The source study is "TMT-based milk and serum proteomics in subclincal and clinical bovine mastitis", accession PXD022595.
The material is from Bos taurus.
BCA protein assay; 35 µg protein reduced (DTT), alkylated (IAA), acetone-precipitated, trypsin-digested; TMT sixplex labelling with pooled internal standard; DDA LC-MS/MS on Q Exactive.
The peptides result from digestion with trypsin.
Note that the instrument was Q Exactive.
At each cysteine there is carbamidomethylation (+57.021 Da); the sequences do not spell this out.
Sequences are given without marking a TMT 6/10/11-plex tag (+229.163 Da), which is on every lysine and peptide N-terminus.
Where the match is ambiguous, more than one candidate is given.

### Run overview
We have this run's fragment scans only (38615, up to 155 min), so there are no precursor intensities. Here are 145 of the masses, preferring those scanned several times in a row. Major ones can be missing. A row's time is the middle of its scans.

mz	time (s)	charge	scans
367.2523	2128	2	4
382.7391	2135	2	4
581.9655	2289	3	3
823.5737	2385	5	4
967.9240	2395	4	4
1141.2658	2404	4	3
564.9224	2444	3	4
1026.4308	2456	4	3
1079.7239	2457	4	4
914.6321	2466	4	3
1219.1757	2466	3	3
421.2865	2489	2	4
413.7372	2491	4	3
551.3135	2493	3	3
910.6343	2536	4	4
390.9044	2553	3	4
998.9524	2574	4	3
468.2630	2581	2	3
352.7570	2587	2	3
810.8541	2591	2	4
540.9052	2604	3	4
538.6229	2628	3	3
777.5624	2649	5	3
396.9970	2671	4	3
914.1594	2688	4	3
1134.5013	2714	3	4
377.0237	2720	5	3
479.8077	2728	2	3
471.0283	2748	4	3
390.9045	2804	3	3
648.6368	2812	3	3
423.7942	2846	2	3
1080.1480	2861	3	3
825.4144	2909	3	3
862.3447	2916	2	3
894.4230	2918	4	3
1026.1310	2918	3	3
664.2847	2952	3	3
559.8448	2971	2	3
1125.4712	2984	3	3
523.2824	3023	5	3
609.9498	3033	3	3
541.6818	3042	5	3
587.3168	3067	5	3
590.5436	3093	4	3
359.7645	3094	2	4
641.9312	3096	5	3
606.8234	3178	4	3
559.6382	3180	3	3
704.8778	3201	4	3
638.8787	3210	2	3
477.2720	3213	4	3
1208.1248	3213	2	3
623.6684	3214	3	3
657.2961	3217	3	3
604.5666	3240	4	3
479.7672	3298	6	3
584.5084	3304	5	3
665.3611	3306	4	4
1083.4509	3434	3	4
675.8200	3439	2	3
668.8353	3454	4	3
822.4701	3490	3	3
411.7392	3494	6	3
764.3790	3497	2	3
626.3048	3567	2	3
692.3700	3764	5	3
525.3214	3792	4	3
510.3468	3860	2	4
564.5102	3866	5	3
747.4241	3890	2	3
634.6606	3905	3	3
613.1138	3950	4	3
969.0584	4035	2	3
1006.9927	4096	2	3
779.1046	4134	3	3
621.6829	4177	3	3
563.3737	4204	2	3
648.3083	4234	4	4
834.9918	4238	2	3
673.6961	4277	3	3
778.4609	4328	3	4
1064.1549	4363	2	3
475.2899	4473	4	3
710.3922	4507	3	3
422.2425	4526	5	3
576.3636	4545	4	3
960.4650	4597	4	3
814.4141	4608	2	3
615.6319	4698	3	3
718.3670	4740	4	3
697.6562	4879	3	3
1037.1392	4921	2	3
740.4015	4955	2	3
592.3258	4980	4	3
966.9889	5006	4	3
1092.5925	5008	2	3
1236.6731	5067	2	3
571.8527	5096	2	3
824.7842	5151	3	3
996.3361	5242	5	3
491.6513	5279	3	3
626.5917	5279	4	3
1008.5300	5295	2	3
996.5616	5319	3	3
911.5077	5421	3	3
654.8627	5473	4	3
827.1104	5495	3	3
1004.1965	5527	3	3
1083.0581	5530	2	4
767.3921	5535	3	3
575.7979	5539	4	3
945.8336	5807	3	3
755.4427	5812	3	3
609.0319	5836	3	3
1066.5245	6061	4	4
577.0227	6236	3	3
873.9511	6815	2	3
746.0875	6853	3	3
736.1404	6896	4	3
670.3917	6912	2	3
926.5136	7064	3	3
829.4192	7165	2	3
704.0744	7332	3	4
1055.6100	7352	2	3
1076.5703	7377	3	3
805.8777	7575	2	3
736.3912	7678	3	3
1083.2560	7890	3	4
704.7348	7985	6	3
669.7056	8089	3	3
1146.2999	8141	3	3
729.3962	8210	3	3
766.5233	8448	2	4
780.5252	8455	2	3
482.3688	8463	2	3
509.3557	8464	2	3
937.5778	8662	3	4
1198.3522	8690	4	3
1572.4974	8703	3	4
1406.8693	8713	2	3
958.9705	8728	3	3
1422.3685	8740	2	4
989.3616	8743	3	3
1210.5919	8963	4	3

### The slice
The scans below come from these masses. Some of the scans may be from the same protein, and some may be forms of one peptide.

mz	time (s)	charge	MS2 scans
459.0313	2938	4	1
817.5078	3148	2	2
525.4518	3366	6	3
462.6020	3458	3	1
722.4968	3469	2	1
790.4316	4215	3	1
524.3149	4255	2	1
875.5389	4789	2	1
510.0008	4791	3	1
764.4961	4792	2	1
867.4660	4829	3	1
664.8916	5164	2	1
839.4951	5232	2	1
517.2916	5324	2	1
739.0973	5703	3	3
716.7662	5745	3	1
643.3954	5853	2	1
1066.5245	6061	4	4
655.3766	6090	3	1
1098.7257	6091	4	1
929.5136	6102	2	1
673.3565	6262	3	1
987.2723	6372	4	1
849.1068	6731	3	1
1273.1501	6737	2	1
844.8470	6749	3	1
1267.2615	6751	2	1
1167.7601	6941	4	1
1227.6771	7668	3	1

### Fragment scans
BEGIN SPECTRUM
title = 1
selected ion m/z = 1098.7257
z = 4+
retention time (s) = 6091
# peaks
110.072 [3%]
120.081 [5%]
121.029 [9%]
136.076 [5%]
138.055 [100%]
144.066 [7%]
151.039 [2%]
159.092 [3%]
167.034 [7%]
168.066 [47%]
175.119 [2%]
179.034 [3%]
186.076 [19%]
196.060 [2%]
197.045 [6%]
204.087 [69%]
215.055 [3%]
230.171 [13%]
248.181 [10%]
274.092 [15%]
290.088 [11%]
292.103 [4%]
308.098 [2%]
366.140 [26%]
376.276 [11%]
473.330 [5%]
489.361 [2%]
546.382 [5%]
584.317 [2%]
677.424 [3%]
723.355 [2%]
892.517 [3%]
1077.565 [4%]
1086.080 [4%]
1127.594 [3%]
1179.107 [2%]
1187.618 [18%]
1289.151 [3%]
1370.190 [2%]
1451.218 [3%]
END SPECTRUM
Best candidate: SNYELN(+2220.77)DTLSQMGIK
Match probability: 90%
Source protein: Serpin A3-3 (SERPINA3-3, Q3ZEJ6) (or a close relative)
Identified fragments: 376.276 y1; 489.361 y2; 546.382 y3; 677.424 y4; 892.517 y6; 723.355 b4; 138.055 oxonium HexNAc fragment; 144.066 oxonium HexNAc fragment; 168.066 oxonium HexNAc-2H2O; 186.076 oxonium HexNAc-H2O; 204.087 oxonium HexNAc; 274.092 oxonium NeuAc-H2O; 290.088 oxonium NeuGc-H2O; 292.103 oxonium NeuAc; 308.098 oxonium NeuGc; 366.140 oxonium HexHexNAc; 1086.080 Y0^2+; 1187.618 Y1^2+; 1289.151 Y2^2+; 1370.190 Y3^2+; 1451.218 Y4^2+; 136.076 immonium Y; 230.171 tag ion

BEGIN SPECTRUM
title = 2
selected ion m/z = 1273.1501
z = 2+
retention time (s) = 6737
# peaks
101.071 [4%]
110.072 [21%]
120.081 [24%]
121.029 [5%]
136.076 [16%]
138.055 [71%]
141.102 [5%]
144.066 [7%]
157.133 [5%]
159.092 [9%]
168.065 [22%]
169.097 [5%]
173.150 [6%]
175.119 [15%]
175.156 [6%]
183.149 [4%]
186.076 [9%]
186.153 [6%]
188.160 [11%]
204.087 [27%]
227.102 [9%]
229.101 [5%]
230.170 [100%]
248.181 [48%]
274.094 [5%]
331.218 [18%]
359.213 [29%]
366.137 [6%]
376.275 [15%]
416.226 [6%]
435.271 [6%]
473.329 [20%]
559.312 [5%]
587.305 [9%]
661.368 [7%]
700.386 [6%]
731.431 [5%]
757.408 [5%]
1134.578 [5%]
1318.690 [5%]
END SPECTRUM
Best candidate: EPMIGVNQELAYFYPELFR
Match probability: 99%
Source protein: Alpha-S1-casein (CSN1S1, P02662)
Identified fragments: 175.119 y1; 435.271 y3; 661.368 y5; 1318.690 y10; 359.213 b1; 587.305 b3; 700.386 b4; 757.408 b5; 331.218 a1; 559.312 a3; 101.071 immonium Q; 120.081 immonium F; 136.076 immonium Y; 230.170 tag ion

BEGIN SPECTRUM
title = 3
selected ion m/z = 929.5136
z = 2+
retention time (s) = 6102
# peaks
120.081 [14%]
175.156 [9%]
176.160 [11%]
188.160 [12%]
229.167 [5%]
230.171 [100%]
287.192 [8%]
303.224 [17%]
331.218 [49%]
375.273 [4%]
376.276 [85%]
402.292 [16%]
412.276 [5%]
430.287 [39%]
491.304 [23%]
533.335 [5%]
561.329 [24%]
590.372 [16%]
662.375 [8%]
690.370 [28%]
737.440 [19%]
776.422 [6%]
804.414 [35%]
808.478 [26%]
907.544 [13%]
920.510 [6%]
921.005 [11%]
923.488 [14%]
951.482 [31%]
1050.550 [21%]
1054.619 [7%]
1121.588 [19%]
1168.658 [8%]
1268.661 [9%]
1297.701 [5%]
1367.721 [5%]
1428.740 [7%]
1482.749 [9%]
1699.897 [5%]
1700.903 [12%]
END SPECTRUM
Best candidate: TVMENFVAFVDK
Match probability: 99%
Source protein: Albumin (ALB, P02769)
Identified fragments: 376.276 y1; 491.304 y2; 590.372 y3; 737.440 y4; 808.478 y5; 907.544 y6; 1054.619 y7; 1168.658 y8; 1297.701 y9; 1428.740 y10; 331.218 b1; 430.287 b2; 561.329 b3; 690.370 b4; 804.414 b5; 951.482 b6; 1050.550 b7; 1121.588 b8; 1268.661 b9; 1367.721 b10; 1482.749 b11; 412.276 b2-H2O; 303.224 a1; 402.292 a2; 533.335 a3; 662.375 a4; 776.422 a5; 923.488 a6; 920.510 p-H2O^2+; 921.005 p-NH3^2+; 120.081 immonium F; 230.171 tag ion

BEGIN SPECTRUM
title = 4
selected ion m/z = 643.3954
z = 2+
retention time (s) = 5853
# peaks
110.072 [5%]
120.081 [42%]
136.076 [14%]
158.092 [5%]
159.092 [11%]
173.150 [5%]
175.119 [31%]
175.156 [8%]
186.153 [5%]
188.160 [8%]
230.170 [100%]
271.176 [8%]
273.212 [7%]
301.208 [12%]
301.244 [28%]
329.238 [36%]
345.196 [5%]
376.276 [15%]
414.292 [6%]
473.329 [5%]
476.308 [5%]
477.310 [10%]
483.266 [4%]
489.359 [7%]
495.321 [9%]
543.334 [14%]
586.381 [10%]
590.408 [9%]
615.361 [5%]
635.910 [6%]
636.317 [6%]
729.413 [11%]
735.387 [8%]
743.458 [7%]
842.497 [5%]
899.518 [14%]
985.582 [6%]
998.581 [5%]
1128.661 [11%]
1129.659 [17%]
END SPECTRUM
Best candidate: ALEWLGVIR
Match probability: 75%
Identified fragments: 175.119 y1; 743.458 y6; 985.582 y8; 301.208 b1; 414.292 b2; 543.334 b3; 729.413 b4; 842.497 b5; 899.518 b6; 998.581 b7; 158.092 y1-NH3; 271.176 y2-NH3; 273.212 a1; 159.092 immonium W; 230.170 tag ion

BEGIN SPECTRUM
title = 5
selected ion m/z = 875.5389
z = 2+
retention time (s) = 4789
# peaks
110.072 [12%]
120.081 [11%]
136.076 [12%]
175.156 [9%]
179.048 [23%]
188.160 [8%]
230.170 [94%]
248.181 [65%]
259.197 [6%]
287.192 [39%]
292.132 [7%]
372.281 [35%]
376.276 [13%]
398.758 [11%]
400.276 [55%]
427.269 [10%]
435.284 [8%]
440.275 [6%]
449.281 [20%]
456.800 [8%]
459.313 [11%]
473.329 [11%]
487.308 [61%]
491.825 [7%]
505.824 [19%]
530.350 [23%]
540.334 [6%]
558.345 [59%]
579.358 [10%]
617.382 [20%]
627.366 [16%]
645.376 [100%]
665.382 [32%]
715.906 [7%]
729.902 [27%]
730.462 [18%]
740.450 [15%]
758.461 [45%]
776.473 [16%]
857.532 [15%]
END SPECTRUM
Best candidate: unidentified

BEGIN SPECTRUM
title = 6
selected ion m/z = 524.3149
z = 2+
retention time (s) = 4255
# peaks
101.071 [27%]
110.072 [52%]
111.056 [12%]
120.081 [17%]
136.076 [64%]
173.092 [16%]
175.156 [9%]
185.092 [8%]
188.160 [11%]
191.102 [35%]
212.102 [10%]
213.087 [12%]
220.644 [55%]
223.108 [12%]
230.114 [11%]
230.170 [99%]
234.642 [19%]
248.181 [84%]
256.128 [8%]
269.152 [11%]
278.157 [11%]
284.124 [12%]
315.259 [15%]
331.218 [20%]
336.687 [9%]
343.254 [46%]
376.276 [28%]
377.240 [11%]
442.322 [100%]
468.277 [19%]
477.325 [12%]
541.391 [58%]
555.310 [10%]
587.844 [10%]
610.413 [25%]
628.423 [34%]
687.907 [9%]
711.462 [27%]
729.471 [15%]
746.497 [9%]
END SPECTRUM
Best candidate: LVVSTQTA
Match probability: 99%
Source protein: Albumin (ALB, P02769)
Identified fragments: 191.102 y2; 343.254 b1; 442.322 b2; 541.391 b3; 628.423 b4; 729.471 b5; 173.092 y2-H2O; 610.413 b4-H2O; 711.462 b5-H2O; 315.259 a1; 101.071 immonium Q; 230.170 tag ion

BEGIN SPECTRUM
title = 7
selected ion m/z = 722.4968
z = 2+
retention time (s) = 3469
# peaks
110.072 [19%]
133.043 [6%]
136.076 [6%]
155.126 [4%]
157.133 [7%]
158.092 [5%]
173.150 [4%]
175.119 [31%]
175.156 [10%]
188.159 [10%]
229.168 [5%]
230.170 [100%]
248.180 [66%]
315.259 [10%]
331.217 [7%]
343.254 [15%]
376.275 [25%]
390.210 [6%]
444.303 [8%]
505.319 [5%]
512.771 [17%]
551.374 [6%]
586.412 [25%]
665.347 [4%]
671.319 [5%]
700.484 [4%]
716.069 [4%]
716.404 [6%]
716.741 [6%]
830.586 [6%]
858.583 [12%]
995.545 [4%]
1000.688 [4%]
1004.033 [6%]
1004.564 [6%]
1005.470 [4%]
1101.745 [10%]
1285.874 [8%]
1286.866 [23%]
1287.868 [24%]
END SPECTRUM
Best candidate: ITGKPIK
Match probability: 95%
Source protein: Pigment epithelium-derived factor (SERPINF1, Q95121)
Identified fragments: 376.275 y1; 586.412 y3; 1000.688 y5; 1101.745 y6; 551.374 y6^2+; 343.254 b1; 444.303 b2; 858.583 b4; 315.259 a1; 830.586 a4; 230.170 tag ion

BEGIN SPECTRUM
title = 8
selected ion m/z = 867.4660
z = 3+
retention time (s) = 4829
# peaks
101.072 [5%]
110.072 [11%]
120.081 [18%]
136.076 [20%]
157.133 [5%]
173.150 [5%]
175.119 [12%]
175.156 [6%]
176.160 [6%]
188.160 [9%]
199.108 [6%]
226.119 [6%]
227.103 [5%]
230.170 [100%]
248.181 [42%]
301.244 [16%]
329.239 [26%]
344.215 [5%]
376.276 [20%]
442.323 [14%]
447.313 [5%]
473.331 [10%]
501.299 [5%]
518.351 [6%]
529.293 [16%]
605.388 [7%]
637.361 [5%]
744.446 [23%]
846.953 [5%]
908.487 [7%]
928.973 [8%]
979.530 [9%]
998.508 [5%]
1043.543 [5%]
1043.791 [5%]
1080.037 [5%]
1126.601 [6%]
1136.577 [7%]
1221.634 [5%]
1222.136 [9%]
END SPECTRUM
Best candidate: VLYSSEAFPTNFRDPEAAK
Match probability: 99%
Source protein: Serpin A3-3 (SERPINA3-3, Q3ZEJ6) (or a close relative)
Identified fragments: 376.276 y1; 447.313 y2; 518.351 y3; 744.446 y5; 846.953 y13^2+; 998.508 y16^2+; 1080.037 y17^2+; 1136.577 y18^2+; 329.239 b1; 442.323 b2; 605.388 b3; 908.487 b6; 979.530 b7; 1126.601 b8; 928.973 b14^2+; 301.244 a1; 199.108 internal-PT; 227.103 internal-PE; 120.081 immonium F; 136.076 immonium Y; 230.170 tag ion

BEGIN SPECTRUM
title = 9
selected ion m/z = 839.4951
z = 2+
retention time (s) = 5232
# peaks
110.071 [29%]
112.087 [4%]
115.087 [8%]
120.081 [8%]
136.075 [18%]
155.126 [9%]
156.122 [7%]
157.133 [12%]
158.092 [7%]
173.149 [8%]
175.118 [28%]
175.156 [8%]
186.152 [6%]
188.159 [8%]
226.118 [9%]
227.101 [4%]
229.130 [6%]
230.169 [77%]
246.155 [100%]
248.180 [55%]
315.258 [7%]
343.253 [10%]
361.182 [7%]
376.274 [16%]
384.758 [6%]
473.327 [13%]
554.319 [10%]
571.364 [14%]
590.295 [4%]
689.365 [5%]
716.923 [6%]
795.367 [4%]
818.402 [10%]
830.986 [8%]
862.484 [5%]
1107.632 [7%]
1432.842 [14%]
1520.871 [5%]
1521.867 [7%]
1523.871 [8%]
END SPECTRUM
Best candidate: LLDKFIEDAR
Match probability: 90%
Source protein: Serpin A3-3 (SERPINA3-3, Q3ZEJ6) (or a close relative)
Identified fragments: 175.118 y1; 246.155 y2; 361.182 y3; 1107.632 y7; 554.319 y7^2+; 343.253 b1; 571.364 b3; 1432.842 b8; 716.923 b8^2+; 158.092 y1-NH3; 229.130 y2-NH3; 315.258 a1; 830.986 p-NH3^2+; 112.087 immonium R-NH3; 120.081 immonium F; 230.169 tag ion

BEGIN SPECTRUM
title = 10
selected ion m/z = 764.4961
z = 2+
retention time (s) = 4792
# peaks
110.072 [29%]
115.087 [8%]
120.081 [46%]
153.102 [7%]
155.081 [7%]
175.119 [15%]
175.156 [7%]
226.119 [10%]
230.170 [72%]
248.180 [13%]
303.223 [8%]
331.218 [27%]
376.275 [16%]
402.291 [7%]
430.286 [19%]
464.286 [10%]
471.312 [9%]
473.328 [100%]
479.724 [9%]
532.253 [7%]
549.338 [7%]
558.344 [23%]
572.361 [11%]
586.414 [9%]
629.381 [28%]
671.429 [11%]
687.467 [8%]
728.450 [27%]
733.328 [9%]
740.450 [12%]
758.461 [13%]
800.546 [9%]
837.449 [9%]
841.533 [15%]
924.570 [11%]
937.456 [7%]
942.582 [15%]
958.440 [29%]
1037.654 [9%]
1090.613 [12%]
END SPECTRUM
Best candidate: TVQAVLTIPK
Match probability: 99%
Source protein: Pigment epithelium-derived factor (SERPINF1, Q95121)
Identified fragments: 376.275 y1; 473.328 y2; 586.414 y3; 800.546 y5; 331.218 b1; 430.286 b2; 558.344 b3; 629.381 b4; 728.450 b5; 841.533 b6; 942.582 b7; 924.570 b7-H2O; 1037.654 b8-H2O; 303.223 a1; 402.291 a2; 230.170 tag ion

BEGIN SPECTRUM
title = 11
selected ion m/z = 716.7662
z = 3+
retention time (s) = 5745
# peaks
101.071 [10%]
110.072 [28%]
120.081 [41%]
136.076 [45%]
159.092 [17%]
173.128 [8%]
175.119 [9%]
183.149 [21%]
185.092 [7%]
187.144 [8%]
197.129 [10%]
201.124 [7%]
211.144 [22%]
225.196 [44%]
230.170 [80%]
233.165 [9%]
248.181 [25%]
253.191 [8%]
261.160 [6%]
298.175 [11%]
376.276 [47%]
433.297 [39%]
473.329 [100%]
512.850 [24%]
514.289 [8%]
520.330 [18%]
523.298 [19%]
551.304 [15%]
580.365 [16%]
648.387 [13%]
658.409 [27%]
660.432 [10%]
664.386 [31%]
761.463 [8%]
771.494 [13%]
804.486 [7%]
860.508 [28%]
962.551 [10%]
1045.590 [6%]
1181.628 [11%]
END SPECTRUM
Best candidate: GTYIPVPLVSELQSGK via the M+2 peak
Match probability: 90%
Source protein: Coagulation factor XIII A chain (F13A1, F1MW44)
Identified fragments: 376.276 y1; 433.297 y2; 520.330 y3; 648.387 y4; 551.304 b3; 664.386 b4; 860.508 b6; 101.071 immonium Q; 136.076 immonium Y; 230.170 tag ion

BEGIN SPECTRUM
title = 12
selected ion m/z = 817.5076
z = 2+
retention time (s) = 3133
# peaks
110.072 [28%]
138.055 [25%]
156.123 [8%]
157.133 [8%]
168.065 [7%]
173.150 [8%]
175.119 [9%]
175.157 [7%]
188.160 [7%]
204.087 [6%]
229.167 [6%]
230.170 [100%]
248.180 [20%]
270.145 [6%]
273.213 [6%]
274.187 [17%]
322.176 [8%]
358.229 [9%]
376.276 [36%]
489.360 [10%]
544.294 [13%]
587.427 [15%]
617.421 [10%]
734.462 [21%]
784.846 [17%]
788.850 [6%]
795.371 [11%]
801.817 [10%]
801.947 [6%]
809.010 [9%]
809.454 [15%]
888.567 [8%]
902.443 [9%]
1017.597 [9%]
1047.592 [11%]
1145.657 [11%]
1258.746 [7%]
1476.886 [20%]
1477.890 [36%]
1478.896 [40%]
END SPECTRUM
Best candidate: KATEEQLK
Match probability: 98%
Source protein: Albumin (ALB, P02769)
Identified fragments: 376.276 y1; 489.360 y2; 617.421 y3; 1047.592 y7; 587.427 b1; 888.567 b4; 1017.597 b5; 1145.657 b6; 1258.746 b7; 230.170 tag ion

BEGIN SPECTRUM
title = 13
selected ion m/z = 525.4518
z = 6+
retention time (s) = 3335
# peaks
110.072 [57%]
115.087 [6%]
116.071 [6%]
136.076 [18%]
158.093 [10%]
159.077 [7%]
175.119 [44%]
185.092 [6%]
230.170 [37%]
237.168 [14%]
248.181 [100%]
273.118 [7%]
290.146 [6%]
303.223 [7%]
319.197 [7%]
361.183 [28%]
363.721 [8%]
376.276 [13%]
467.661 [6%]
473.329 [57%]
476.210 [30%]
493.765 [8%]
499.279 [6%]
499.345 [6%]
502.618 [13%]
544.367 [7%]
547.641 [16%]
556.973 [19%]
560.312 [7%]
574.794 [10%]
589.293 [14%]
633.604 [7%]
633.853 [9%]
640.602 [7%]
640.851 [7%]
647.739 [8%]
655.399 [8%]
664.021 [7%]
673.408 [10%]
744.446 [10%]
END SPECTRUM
Best candidate: not identified

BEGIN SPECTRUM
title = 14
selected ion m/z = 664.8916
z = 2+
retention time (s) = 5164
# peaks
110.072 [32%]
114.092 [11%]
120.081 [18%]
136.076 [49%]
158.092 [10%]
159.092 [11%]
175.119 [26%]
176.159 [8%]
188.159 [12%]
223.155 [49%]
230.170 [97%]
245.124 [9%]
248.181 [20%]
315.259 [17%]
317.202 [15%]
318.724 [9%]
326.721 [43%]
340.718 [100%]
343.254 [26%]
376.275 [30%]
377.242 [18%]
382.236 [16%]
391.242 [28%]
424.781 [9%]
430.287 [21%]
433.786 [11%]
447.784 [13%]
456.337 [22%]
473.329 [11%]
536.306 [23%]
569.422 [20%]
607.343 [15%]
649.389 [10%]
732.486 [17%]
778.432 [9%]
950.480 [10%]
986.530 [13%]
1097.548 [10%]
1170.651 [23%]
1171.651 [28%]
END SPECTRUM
Best candidate: LLIYYATSR
Match probability: 99%
Source protein: Ig-like domain-containing protein (A0AAA9RZA0)
Identified fragments: 175.119 y1; 986.530 y8; 343.254 b1; 456.337 b2; 569.422 b3; 732.486 b4; 158.092 y1-NH3; 245.124 y2-NH3; 315.259 a1; 136.076 immonium Y; 230.170 tag ion

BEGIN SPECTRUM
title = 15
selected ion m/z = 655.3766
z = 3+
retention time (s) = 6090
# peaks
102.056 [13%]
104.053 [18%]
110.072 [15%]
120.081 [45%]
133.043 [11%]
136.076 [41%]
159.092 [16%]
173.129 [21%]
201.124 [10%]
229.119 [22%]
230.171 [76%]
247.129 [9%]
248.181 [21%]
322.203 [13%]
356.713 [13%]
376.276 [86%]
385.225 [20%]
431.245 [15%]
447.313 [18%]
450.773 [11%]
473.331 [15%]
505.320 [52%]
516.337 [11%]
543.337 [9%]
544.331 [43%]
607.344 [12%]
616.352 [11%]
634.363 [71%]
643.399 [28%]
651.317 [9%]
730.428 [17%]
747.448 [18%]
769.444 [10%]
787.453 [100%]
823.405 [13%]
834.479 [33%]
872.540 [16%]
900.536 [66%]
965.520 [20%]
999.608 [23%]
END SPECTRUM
Best candidate: SNLVSGLVMSIEEK
Match probability: 99%
Source protein: Prenylcysteine oxidase 1 (PCYOX1, F1N2K1)
Identified fragments: 376.276 y1; 505.320 y2; 634.363 y3; 747.448 y4; 834.479 y5; 965.520 y6; 431.245 b2; 544.331 b3; 643.399 b4; 730.428 b5; 787.453 b6; 900.536 b7; 999.608 b8; 616.352 y3-H2O; 769.444 b6-H2O; 516.337 a3; 872.540 a7; 173.129 internal-SI-CO; 201.124 internal-SI; 102.056 immonium E; 104.053 immonium M; 230.171 tag ion

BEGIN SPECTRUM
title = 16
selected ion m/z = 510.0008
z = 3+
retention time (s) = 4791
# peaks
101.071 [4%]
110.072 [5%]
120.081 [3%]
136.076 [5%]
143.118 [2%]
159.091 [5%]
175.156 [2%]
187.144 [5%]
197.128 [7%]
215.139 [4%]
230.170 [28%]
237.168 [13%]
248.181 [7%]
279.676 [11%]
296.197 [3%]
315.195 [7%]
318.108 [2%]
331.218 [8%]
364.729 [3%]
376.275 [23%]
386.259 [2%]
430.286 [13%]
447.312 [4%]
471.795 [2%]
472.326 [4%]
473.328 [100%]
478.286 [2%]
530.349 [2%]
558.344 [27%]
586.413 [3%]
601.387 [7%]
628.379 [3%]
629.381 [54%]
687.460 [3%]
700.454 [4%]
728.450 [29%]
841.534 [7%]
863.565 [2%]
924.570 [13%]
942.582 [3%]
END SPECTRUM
Same neutral mass as scan 10, at another charge and at about the same time. The peaks in common include scan 10's b3, b4, b5, b6, b7, y1, y2 and y3.
Best candidate: TVQAVLTIPK
Match probability: 99%
Source protein: Pigment epithelium-derived factor (SERPINF1, Q95121)
Identified fragments: 376.275 y1; 473.328 y2; 237.168 y2^2+; 586.413 y3; 687.460 y4; 331.218 b1; 430.286 b2; 558.344 b3; 629.381 b4; 728.450 b5; 841.534 b6; 942.582 b7; 924.570 b7-H2O; 530.349 a3; 601.387 a4; 700.454 a5; 187.144 internal-LT-CO; 197.128 internal-LT-H2O; 215.139 internal-LT; 101.071 immonium Q; 230.170 tag ion

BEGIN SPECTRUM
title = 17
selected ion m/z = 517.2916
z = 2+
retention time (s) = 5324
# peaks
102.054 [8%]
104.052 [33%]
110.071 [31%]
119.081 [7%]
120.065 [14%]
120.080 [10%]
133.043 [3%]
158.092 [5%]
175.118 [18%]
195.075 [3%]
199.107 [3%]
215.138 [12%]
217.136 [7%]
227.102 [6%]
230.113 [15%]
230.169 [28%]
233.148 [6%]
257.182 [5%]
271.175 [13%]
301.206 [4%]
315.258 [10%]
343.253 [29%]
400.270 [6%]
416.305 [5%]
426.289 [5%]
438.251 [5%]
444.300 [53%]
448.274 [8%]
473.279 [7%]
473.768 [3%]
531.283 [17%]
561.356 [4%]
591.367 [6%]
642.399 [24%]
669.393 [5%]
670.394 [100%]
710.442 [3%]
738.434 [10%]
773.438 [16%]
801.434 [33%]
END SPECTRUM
Best candidate: LTPEMLT
Match probability: 98%
Source protein: Serpin A3-3 (SERPINA3-3, Q3ZEJ6) (or a close relative)
Identified fragments: 120.065 y1; 233.148 y2; 343.253 b1; 444.300 b2; 670.394 b4; 801.434 b5; 102.054 y1-H2O; 215.138 y2-H2O; 426.289 b2-H2O; 315.258 a1; 416.305 a2; 642.399 a4; 773.438 a5; 199.107 internal-TP; 227.102 internal-PE; 104.052 immonium M; 230.169 tag ion

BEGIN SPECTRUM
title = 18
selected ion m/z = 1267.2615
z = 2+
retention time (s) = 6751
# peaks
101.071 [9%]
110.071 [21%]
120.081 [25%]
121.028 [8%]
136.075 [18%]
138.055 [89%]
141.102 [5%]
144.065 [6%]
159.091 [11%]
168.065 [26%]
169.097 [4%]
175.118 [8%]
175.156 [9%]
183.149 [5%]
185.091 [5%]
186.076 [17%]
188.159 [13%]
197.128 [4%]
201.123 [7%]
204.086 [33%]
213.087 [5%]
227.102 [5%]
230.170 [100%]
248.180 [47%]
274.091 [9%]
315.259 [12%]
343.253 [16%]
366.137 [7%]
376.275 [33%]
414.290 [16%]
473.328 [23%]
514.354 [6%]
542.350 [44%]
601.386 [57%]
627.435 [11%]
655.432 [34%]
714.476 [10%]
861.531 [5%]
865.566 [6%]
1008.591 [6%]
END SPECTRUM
Best candidate: IAQLPLTGSTSIIFFLPQK via the M+1 peak
Match probability: 99%
Source protein: Pigment epithelium-derived factor (SERPINF1, Q95121)
Identified fragments: 376.275 y1; 601.386 y3; 714.476 y4; 861.531 y5; 343.253 b1; 414.290 b2; 542.350 b3; 655.432 b4; 865.566 b6; 315.259 a1; 514.354 a3; 627.435 a4; 101.071 immonium Q; 120.081 immonium F; 230.170 tag ion

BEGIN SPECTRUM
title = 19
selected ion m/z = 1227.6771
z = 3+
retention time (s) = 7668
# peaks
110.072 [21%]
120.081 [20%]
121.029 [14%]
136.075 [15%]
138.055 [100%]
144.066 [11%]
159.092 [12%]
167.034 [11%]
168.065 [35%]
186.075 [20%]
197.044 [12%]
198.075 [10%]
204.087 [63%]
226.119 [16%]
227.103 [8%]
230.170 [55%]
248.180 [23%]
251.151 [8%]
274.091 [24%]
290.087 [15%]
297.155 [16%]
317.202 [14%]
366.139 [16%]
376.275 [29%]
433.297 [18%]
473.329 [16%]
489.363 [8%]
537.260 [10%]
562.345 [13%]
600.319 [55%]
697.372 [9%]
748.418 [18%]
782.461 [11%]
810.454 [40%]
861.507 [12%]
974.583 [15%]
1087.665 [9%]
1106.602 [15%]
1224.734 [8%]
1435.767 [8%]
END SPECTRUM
Best candidate: no peptide assigned
Part of the spectrum fits: SPADPIPQAPAMSIETTAYGLLHLLLWEGK, charge 3, m/z 1226.67; its peaks: 376.275 y1; 433.297 y2; 600.319 b4; 697.372 b5; 748.418 y4; 810.454 b6; 861.507 y5; 974.583 y6; 1087.665 y7; 1106.602 b9; 1224.734 y8

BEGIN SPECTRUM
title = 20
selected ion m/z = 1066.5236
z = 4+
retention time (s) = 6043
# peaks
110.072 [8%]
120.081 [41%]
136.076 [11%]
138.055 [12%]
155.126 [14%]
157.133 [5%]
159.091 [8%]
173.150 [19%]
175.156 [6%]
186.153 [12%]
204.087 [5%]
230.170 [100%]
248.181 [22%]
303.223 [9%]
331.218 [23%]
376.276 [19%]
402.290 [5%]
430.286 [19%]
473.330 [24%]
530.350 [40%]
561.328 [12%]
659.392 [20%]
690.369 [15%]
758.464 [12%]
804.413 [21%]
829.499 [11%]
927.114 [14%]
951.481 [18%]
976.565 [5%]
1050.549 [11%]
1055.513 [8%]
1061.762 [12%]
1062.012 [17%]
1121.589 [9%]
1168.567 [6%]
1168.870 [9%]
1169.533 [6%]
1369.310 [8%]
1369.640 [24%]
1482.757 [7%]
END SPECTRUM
Relative to scan 3, the neutral mass is about 2405.05 Da heavier. The peaks in common include that scan's b3, b4, b5, b6, b7, b8, b11 and y1.
Best candidate: TVMENFVAFVDKCCAADDKEACFAVEGPK + a calcium ion in place of two protons (+37.947 Da) (site open)
Match probability: 90%
Source protein: Albumin (ALB, P02769)
Identified fragments: 376.276 y1; 473.330 y2; 530.350 y3; 659.392 y4; 758.464 y5; 829.499 y6; 976.565 y7; 331.218 b1; 430.286 b2; 561.328 b3; 690.369 b4; 804.413 b5; 951.481 b6; 1050.549 b7; 1121.589 b8; 1482.757 b11; 303.223 a1; 402.290 a2; 1062.012 p-H2O^4+; 120.081 immonium F; 230.170 tag ion

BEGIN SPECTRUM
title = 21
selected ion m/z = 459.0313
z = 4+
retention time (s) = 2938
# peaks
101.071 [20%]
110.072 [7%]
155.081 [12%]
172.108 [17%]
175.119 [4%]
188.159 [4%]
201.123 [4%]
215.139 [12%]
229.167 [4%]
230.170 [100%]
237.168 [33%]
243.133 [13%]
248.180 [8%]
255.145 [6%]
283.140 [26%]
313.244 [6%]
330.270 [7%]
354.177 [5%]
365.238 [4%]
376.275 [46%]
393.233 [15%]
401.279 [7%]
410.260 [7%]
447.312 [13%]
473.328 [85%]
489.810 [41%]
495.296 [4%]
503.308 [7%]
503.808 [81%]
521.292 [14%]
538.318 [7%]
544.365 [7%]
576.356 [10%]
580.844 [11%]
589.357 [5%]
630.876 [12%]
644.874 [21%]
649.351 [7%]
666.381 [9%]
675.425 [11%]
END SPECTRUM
Best candidate: YQQKPGEAPK
Match probability: 90%
Source protein: Ig-like domain-containing protein (A0AAA9RZA0)
Identified fragments: 376.275 y1; 473.328 y2; 237.168 y2^2+; 544.365 y3; 393.233 b1; 521.292 b2; 649.351 b3; 503.808 b4^2+; 580.844 b6^2+; 495.296 b4-NH3^2+; 365.238 a1; 155.081 internal-PG; 101.071 immonium Q; 230.170 tag ion

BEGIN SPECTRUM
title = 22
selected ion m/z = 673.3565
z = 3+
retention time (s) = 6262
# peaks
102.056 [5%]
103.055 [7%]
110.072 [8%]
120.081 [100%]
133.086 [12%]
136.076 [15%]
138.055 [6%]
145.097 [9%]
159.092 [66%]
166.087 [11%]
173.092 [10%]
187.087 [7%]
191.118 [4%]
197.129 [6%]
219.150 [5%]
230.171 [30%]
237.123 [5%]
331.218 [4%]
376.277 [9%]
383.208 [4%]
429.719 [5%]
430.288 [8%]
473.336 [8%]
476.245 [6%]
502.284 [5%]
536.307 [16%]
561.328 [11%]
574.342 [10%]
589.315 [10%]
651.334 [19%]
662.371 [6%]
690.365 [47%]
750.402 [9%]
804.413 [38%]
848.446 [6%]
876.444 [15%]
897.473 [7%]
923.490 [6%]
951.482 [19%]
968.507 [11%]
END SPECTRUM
Compared with scan 3, this peptide measures about 160.04 Da heavier. Shared peaks include scan 3's b1, b2, b3, b4, b5 and b6. Shifted by that mass: scan 3's y1 to 536.307 (y2 here), y2 to 651.334 (y3 here), y3 to 750.402 (y4 here), y4 to 897.473 (y5 here), y5 to 968.507 (y6 here).
Best candidate: TVMENFVAFVDKC
Match probability: 99%
Source protein: Albumin (ALB, P02769)
Identified fragments: 536.307 y2; 651.334 y3; 750.402 y4; 897.473 y5; 968.507 y6; 331.218 b1; 430.288 b2; 561.328 b3; 690.365 b4; 804.413 b5; 951.482 b6; 476.245 y6-NH3^2+; 662.371 a4; 923.490 a6; 102.056 immonium E; 120.081 immonium F; 230.171 tag ion

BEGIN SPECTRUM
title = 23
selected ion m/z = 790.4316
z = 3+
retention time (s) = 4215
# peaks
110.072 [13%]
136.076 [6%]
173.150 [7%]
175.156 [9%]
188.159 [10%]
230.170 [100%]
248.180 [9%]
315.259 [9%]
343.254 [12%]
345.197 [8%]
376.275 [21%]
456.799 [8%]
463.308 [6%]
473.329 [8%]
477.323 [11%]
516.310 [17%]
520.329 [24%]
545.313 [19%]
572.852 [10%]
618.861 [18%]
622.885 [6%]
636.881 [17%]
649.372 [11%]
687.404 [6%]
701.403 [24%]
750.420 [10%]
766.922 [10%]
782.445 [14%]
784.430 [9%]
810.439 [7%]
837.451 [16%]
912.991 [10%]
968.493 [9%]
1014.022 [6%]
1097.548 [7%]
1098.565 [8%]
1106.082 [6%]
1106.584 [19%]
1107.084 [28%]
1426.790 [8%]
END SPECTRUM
Best candidate: EVEERHSELEKLQER
Match probability: 45%
Source protein: Pericentrin (PCNT, E1BKZ0), if the peptide is right
Identified fragments: 545.313 y4; 516.310 y6^2+; 572.852 y7^2+; 912.991 b11^2+; 784.430 p-H2O^3+; 110.072 immonium H; 230.170 tag ion

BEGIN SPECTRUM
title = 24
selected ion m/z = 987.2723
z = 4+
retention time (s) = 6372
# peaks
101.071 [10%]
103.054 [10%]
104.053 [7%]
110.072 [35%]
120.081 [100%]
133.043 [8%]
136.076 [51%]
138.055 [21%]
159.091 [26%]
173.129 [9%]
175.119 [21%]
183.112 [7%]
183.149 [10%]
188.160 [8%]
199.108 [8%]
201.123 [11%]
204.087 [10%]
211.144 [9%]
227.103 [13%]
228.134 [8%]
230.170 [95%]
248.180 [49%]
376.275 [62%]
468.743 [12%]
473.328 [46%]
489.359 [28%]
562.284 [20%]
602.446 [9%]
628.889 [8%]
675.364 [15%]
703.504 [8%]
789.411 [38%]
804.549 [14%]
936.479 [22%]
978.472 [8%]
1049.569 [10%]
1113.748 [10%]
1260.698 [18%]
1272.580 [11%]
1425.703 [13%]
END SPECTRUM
Best candidate: MSNINFLNFDPPIEEFHQHYEPLVTTLIK via the M+1 peak
Match probability: 90%
Source protein: Prenylcysteine oxidase 1 (PCYOX1, F1N2K1)
Identified fragments: 376.275 y1; 489.359 y2; 602.446 y3; 703.504 y4; 804.549 y5; 1113.748 y8; 1260.698 y19^2+; 562.284 b3; 675.364 b4; 789.411 b5; 936.479 b6; 1049.569 b7; 1425.703 b10; 173.129 internal-VT-CO; 183.112 internal-VT-H2O; 183.149 internal-PI-CO; 199.108 internal-EP-CO; 201.123 internal-VT; 211.144 internal-PI; 227.103 internal-EP; 228.134 internal-NI; 101.071 immonium Q; 104.053 immonium M; 110.072 immonium H; 120.081 immonium F; 136.076 immonium Y; 230.170 tag ion

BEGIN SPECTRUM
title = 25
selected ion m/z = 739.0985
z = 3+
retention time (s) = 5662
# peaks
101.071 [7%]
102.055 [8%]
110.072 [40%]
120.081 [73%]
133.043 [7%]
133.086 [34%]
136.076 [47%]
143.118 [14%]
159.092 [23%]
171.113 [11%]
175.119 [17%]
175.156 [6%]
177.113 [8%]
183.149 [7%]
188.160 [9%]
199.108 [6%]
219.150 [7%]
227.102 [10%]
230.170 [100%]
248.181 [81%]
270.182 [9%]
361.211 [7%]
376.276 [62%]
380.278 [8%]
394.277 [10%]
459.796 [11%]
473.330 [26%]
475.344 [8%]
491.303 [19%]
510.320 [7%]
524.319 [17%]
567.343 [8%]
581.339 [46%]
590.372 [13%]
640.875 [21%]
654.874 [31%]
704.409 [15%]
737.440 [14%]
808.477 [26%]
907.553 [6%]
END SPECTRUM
Relative to scan 3, the neutral mass is about 357.26 Da heavier. Shared peaks include scan 3's y1, y2, y3, y4, y5 and y6.
Best candidate: KTVMENFVAFVDK
Match probability: 99%
Source protein: Albumin (ALB, P02769)
Identified fragments: 376.276 y1; 491.303 y2; 590.372 y3; 737.440 y4; 808.477 y5; 907.553 y6; 394.277 b3^2+; 459.796 b4^2+; 524.319 b5^2+; 581.339 b6^2+; 654.874 b7^2+; 704.409 b8^2+; 102.055 immonium E; 120.081 immonium F; 230.170 tag ion

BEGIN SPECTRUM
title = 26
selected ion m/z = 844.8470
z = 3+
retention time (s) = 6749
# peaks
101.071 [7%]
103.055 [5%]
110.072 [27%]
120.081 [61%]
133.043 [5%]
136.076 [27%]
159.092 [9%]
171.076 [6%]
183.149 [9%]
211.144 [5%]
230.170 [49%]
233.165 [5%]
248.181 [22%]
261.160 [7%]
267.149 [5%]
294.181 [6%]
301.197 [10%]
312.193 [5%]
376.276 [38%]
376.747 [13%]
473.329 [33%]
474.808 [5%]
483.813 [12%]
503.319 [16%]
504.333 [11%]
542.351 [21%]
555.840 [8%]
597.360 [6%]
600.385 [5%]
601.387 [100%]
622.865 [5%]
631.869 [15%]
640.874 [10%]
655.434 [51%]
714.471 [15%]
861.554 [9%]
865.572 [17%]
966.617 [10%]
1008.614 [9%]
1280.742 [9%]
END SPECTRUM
Best candidate: IAQLPLTGSTSIIFFLPQK
Match probability: 99%
Source protein: Pigment epithelium-derived factor (SERPINF1, Q95121)
Identified fragments: 376.276 y1; 504.333 y2; 601.387 y3; 301.197 y3^2+; 714.471 y4; 1008.614 y6; 542.351 b3; 655.434 b4; 865.572 b6; 966.617 b7; 1280.742 b11-H2O; 183.149 internal-LP-CO; 211.144 internal-LP; 233.165 internal-IF-CO; 261.160 internal-IF; 294.181 internal-PLT-H2O; 312.193 internal-PLT; 101.071 immonium Q; 120.081 immonium F; 230.170 tag ion

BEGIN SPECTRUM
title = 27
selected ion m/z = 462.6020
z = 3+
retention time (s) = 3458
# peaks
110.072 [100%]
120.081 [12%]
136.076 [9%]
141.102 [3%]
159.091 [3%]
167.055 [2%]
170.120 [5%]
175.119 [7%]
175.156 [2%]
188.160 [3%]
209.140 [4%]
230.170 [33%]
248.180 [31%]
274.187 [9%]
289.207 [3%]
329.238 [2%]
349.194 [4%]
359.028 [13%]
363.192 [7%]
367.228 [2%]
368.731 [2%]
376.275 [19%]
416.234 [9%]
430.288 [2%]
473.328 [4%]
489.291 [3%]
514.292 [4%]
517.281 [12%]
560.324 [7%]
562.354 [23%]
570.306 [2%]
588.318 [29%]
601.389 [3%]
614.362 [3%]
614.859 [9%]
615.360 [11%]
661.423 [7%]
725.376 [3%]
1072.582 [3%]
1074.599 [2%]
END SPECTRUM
Best candidate: ADTAHVWK
Match probability: 99%
Source protein: Prenylcysteine oxidase 1 (PCYOX1, F1N2K1)
Identified fragments: 376.275 y1; 562.354 y2; 661.423 y3; 416.234 b2; 517.281 b3; 588.318 b4; 725.376 b5; 363.192 b5^2+; 570.306 b4-H2O; 489.291 a3; 560.324 a4; 110.072 immonium H; 159.091 immonium W; 230.170 tag ion

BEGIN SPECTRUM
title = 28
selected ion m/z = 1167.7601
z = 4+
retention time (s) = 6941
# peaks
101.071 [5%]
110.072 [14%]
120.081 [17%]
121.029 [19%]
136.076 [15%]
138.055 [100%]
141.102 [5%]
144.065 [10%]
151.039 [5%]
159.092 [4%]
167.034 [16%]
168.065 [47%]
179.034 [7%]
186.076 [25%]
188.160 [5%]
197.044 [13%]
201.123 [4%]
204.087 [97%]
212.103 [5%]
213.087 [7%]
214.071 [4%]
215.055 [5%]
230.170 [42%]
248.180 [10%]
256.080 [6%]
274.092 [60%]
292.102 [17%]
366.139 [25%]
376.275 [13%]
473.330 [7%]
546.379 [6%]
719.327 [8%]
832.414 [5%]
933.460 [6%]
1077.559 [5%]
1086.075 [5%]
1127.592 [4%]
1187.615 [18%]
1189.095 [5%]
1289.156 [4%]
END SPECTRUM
Best candidate: unassigned

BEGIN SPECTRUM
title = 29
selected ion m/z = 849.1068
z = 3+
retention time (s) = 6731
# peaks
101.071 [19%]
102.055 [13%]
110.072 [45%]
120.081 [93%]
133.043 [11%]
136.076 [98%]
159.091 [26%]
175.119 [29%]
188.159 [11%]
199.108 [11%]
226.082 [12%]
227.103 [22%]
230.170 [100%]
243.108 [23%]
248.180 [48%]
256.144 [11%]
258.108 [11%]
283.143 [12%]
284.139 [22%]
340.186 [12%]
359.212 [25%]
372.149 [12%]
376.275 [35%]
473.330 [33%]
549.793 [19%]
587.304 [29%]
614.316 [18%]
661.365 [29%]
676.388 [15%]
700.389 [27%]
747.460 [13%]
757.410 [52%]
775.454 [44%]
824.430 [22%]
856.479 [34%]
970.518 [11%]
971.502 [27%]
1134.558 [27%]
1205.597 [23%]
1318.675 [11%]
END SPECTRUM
The same neutral mass as scan 2, in a different charge state and at about the same time. Recurring here: scan 2's b1, b3, b4, b5, y1, y5 and y10.
Best candidate: EPMIGVNQELAYFYPELFR
Match probability: 99%
Source protein: Alpha-S1-casein (CSN1S1, P02662)
Identified fragments: 175.119 y1; 661.365 y5; 824.430 y6; 971.502 y7; 1134.558 y8; 1205.597 y9; 1318.675 y10; 359.212 b1; 587.304 b3; 700.389 b4; 757.410 b5; 856.479 b6; 970.518 b7; 199.108 internal-PE-CO; 227.103 internal-PE; 243.108 internal-NQ; 258.108 internal-QE; 340.186 internal-PEL; 372.149 internal-NQE; 101.071 immonium Q; 102.055 immonium E; 120.081 immonium F; 136.076 immonium Y; 230.170 tag ion

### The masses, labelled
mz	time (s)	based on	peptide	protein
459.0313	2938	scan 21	YQQKPGEAPK	Ig-like domain-containing protein (A0AAA9RZA0)
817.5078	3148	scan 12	KATEEQLK	ALB
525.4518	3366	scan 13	no label	-
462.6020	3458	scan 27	ADTAHVWK	PCYOX1
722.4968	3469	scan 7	ITGKPIK	SERPINF1
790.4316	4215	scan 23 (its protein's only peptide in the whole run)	EVEERHSELEKLQER (only a guess)	PCNT, if the peptide is right (rests on one peptide)
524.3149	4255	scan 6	LVVSTQTA	ALB
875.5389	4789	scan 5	no label	-
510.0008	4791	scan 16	TVQAVLTIPK	SERPINF1
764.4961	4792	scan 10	TVQAVLTIPK	SERPINF1
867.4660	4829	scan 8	VLYSSEAFPTNFRDPEAAK	SERPINA3-3 (or a close relative)
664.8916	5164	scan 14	LLIYYATSR	Ig-like domain-containing protein (A0AAA9RZA0)
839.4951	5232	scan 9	LLDKFIEDAR	SERPINA3-3 (or a close relative)
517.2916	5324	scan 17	LTPEMLT	SERPINA3-3 (or a close relative)
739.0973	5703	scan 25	KTVMENFVAFVDK	ALB
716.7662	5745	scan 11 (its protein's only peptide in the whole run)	GTYIPVPLVSELQSGK via the M+2 peak	F13A1 (rests on one peptide)
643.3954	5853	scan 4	ALEWLGVIR (uncertain)	-
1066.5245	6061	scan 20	TVMENFVAFVDKCCAADDKEACFAVEGPK plus a calcium ion in place of two protons (+37.947 Da), site not determined	ALB
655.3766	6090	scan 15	SNLVSGLVMSIEEK	PCYOX1
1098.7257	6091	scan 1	SNYELN(+2220.77)DTLSQMGIK	SERPINA3-3 (or a close relative)
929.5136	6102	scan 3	TVMENFVAFVDK	ALB
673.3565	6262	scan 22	TVMENFVAFVDKC	ALB
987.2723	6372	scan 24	MSNINFLNFDPPIEEFHQHYEPLVTTLIK via the M+1 peak	PCYOX1
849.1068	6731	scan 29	EPMIGVNQELAYFYPELFR	CSN1S1
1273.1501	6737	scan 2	EPMIGVNQELAYFYPELFR	CSN1S1
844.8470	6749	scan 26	IAQLPLTGSTSIIFFLPQK	SERPINF1
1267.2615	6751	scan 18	IAQLPLTGSTSIIFFLPQK via the M+1 peak	SERPINF1
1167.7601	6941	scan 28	no label	-
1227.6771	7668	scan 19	no label	-

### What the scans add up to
- Scans 1, 8, 9 and 17: 4 peptides of Serpin A3-3 (SERPINA3-3, Q3ZEJ6). These scans cover residues 143-171, 284-290 and 313-327 of its 411 residues. Each could also come from a close relative.
- Scans 3, 6, 12, 20, 22 and 25: 6 peptides of Albumin (ALB, P02769). These scans cover residues 561-605 of its 607 residues.
- Scans 7, 10, 16, 18 and 26: 3 peptides of Pigment epithelium-derived factor (SERPINF1, Q95121). These scans cover residues 261-279, 305-314 and 344-350 of its 416 residues.
- Scans 14 and 21: 2 peptides of Ig-like domain-containing protein (A0AAA9RZA0). These scans cover residues 45-63 of its 112 residues.
- Scans 15, 24 and 27: 3 peptides of Prenylcysteine oxidase 1 (PCYOX1, F1N2K1). These scans cover residues 270-283, 324-352 and 402-409 of its 508 residues.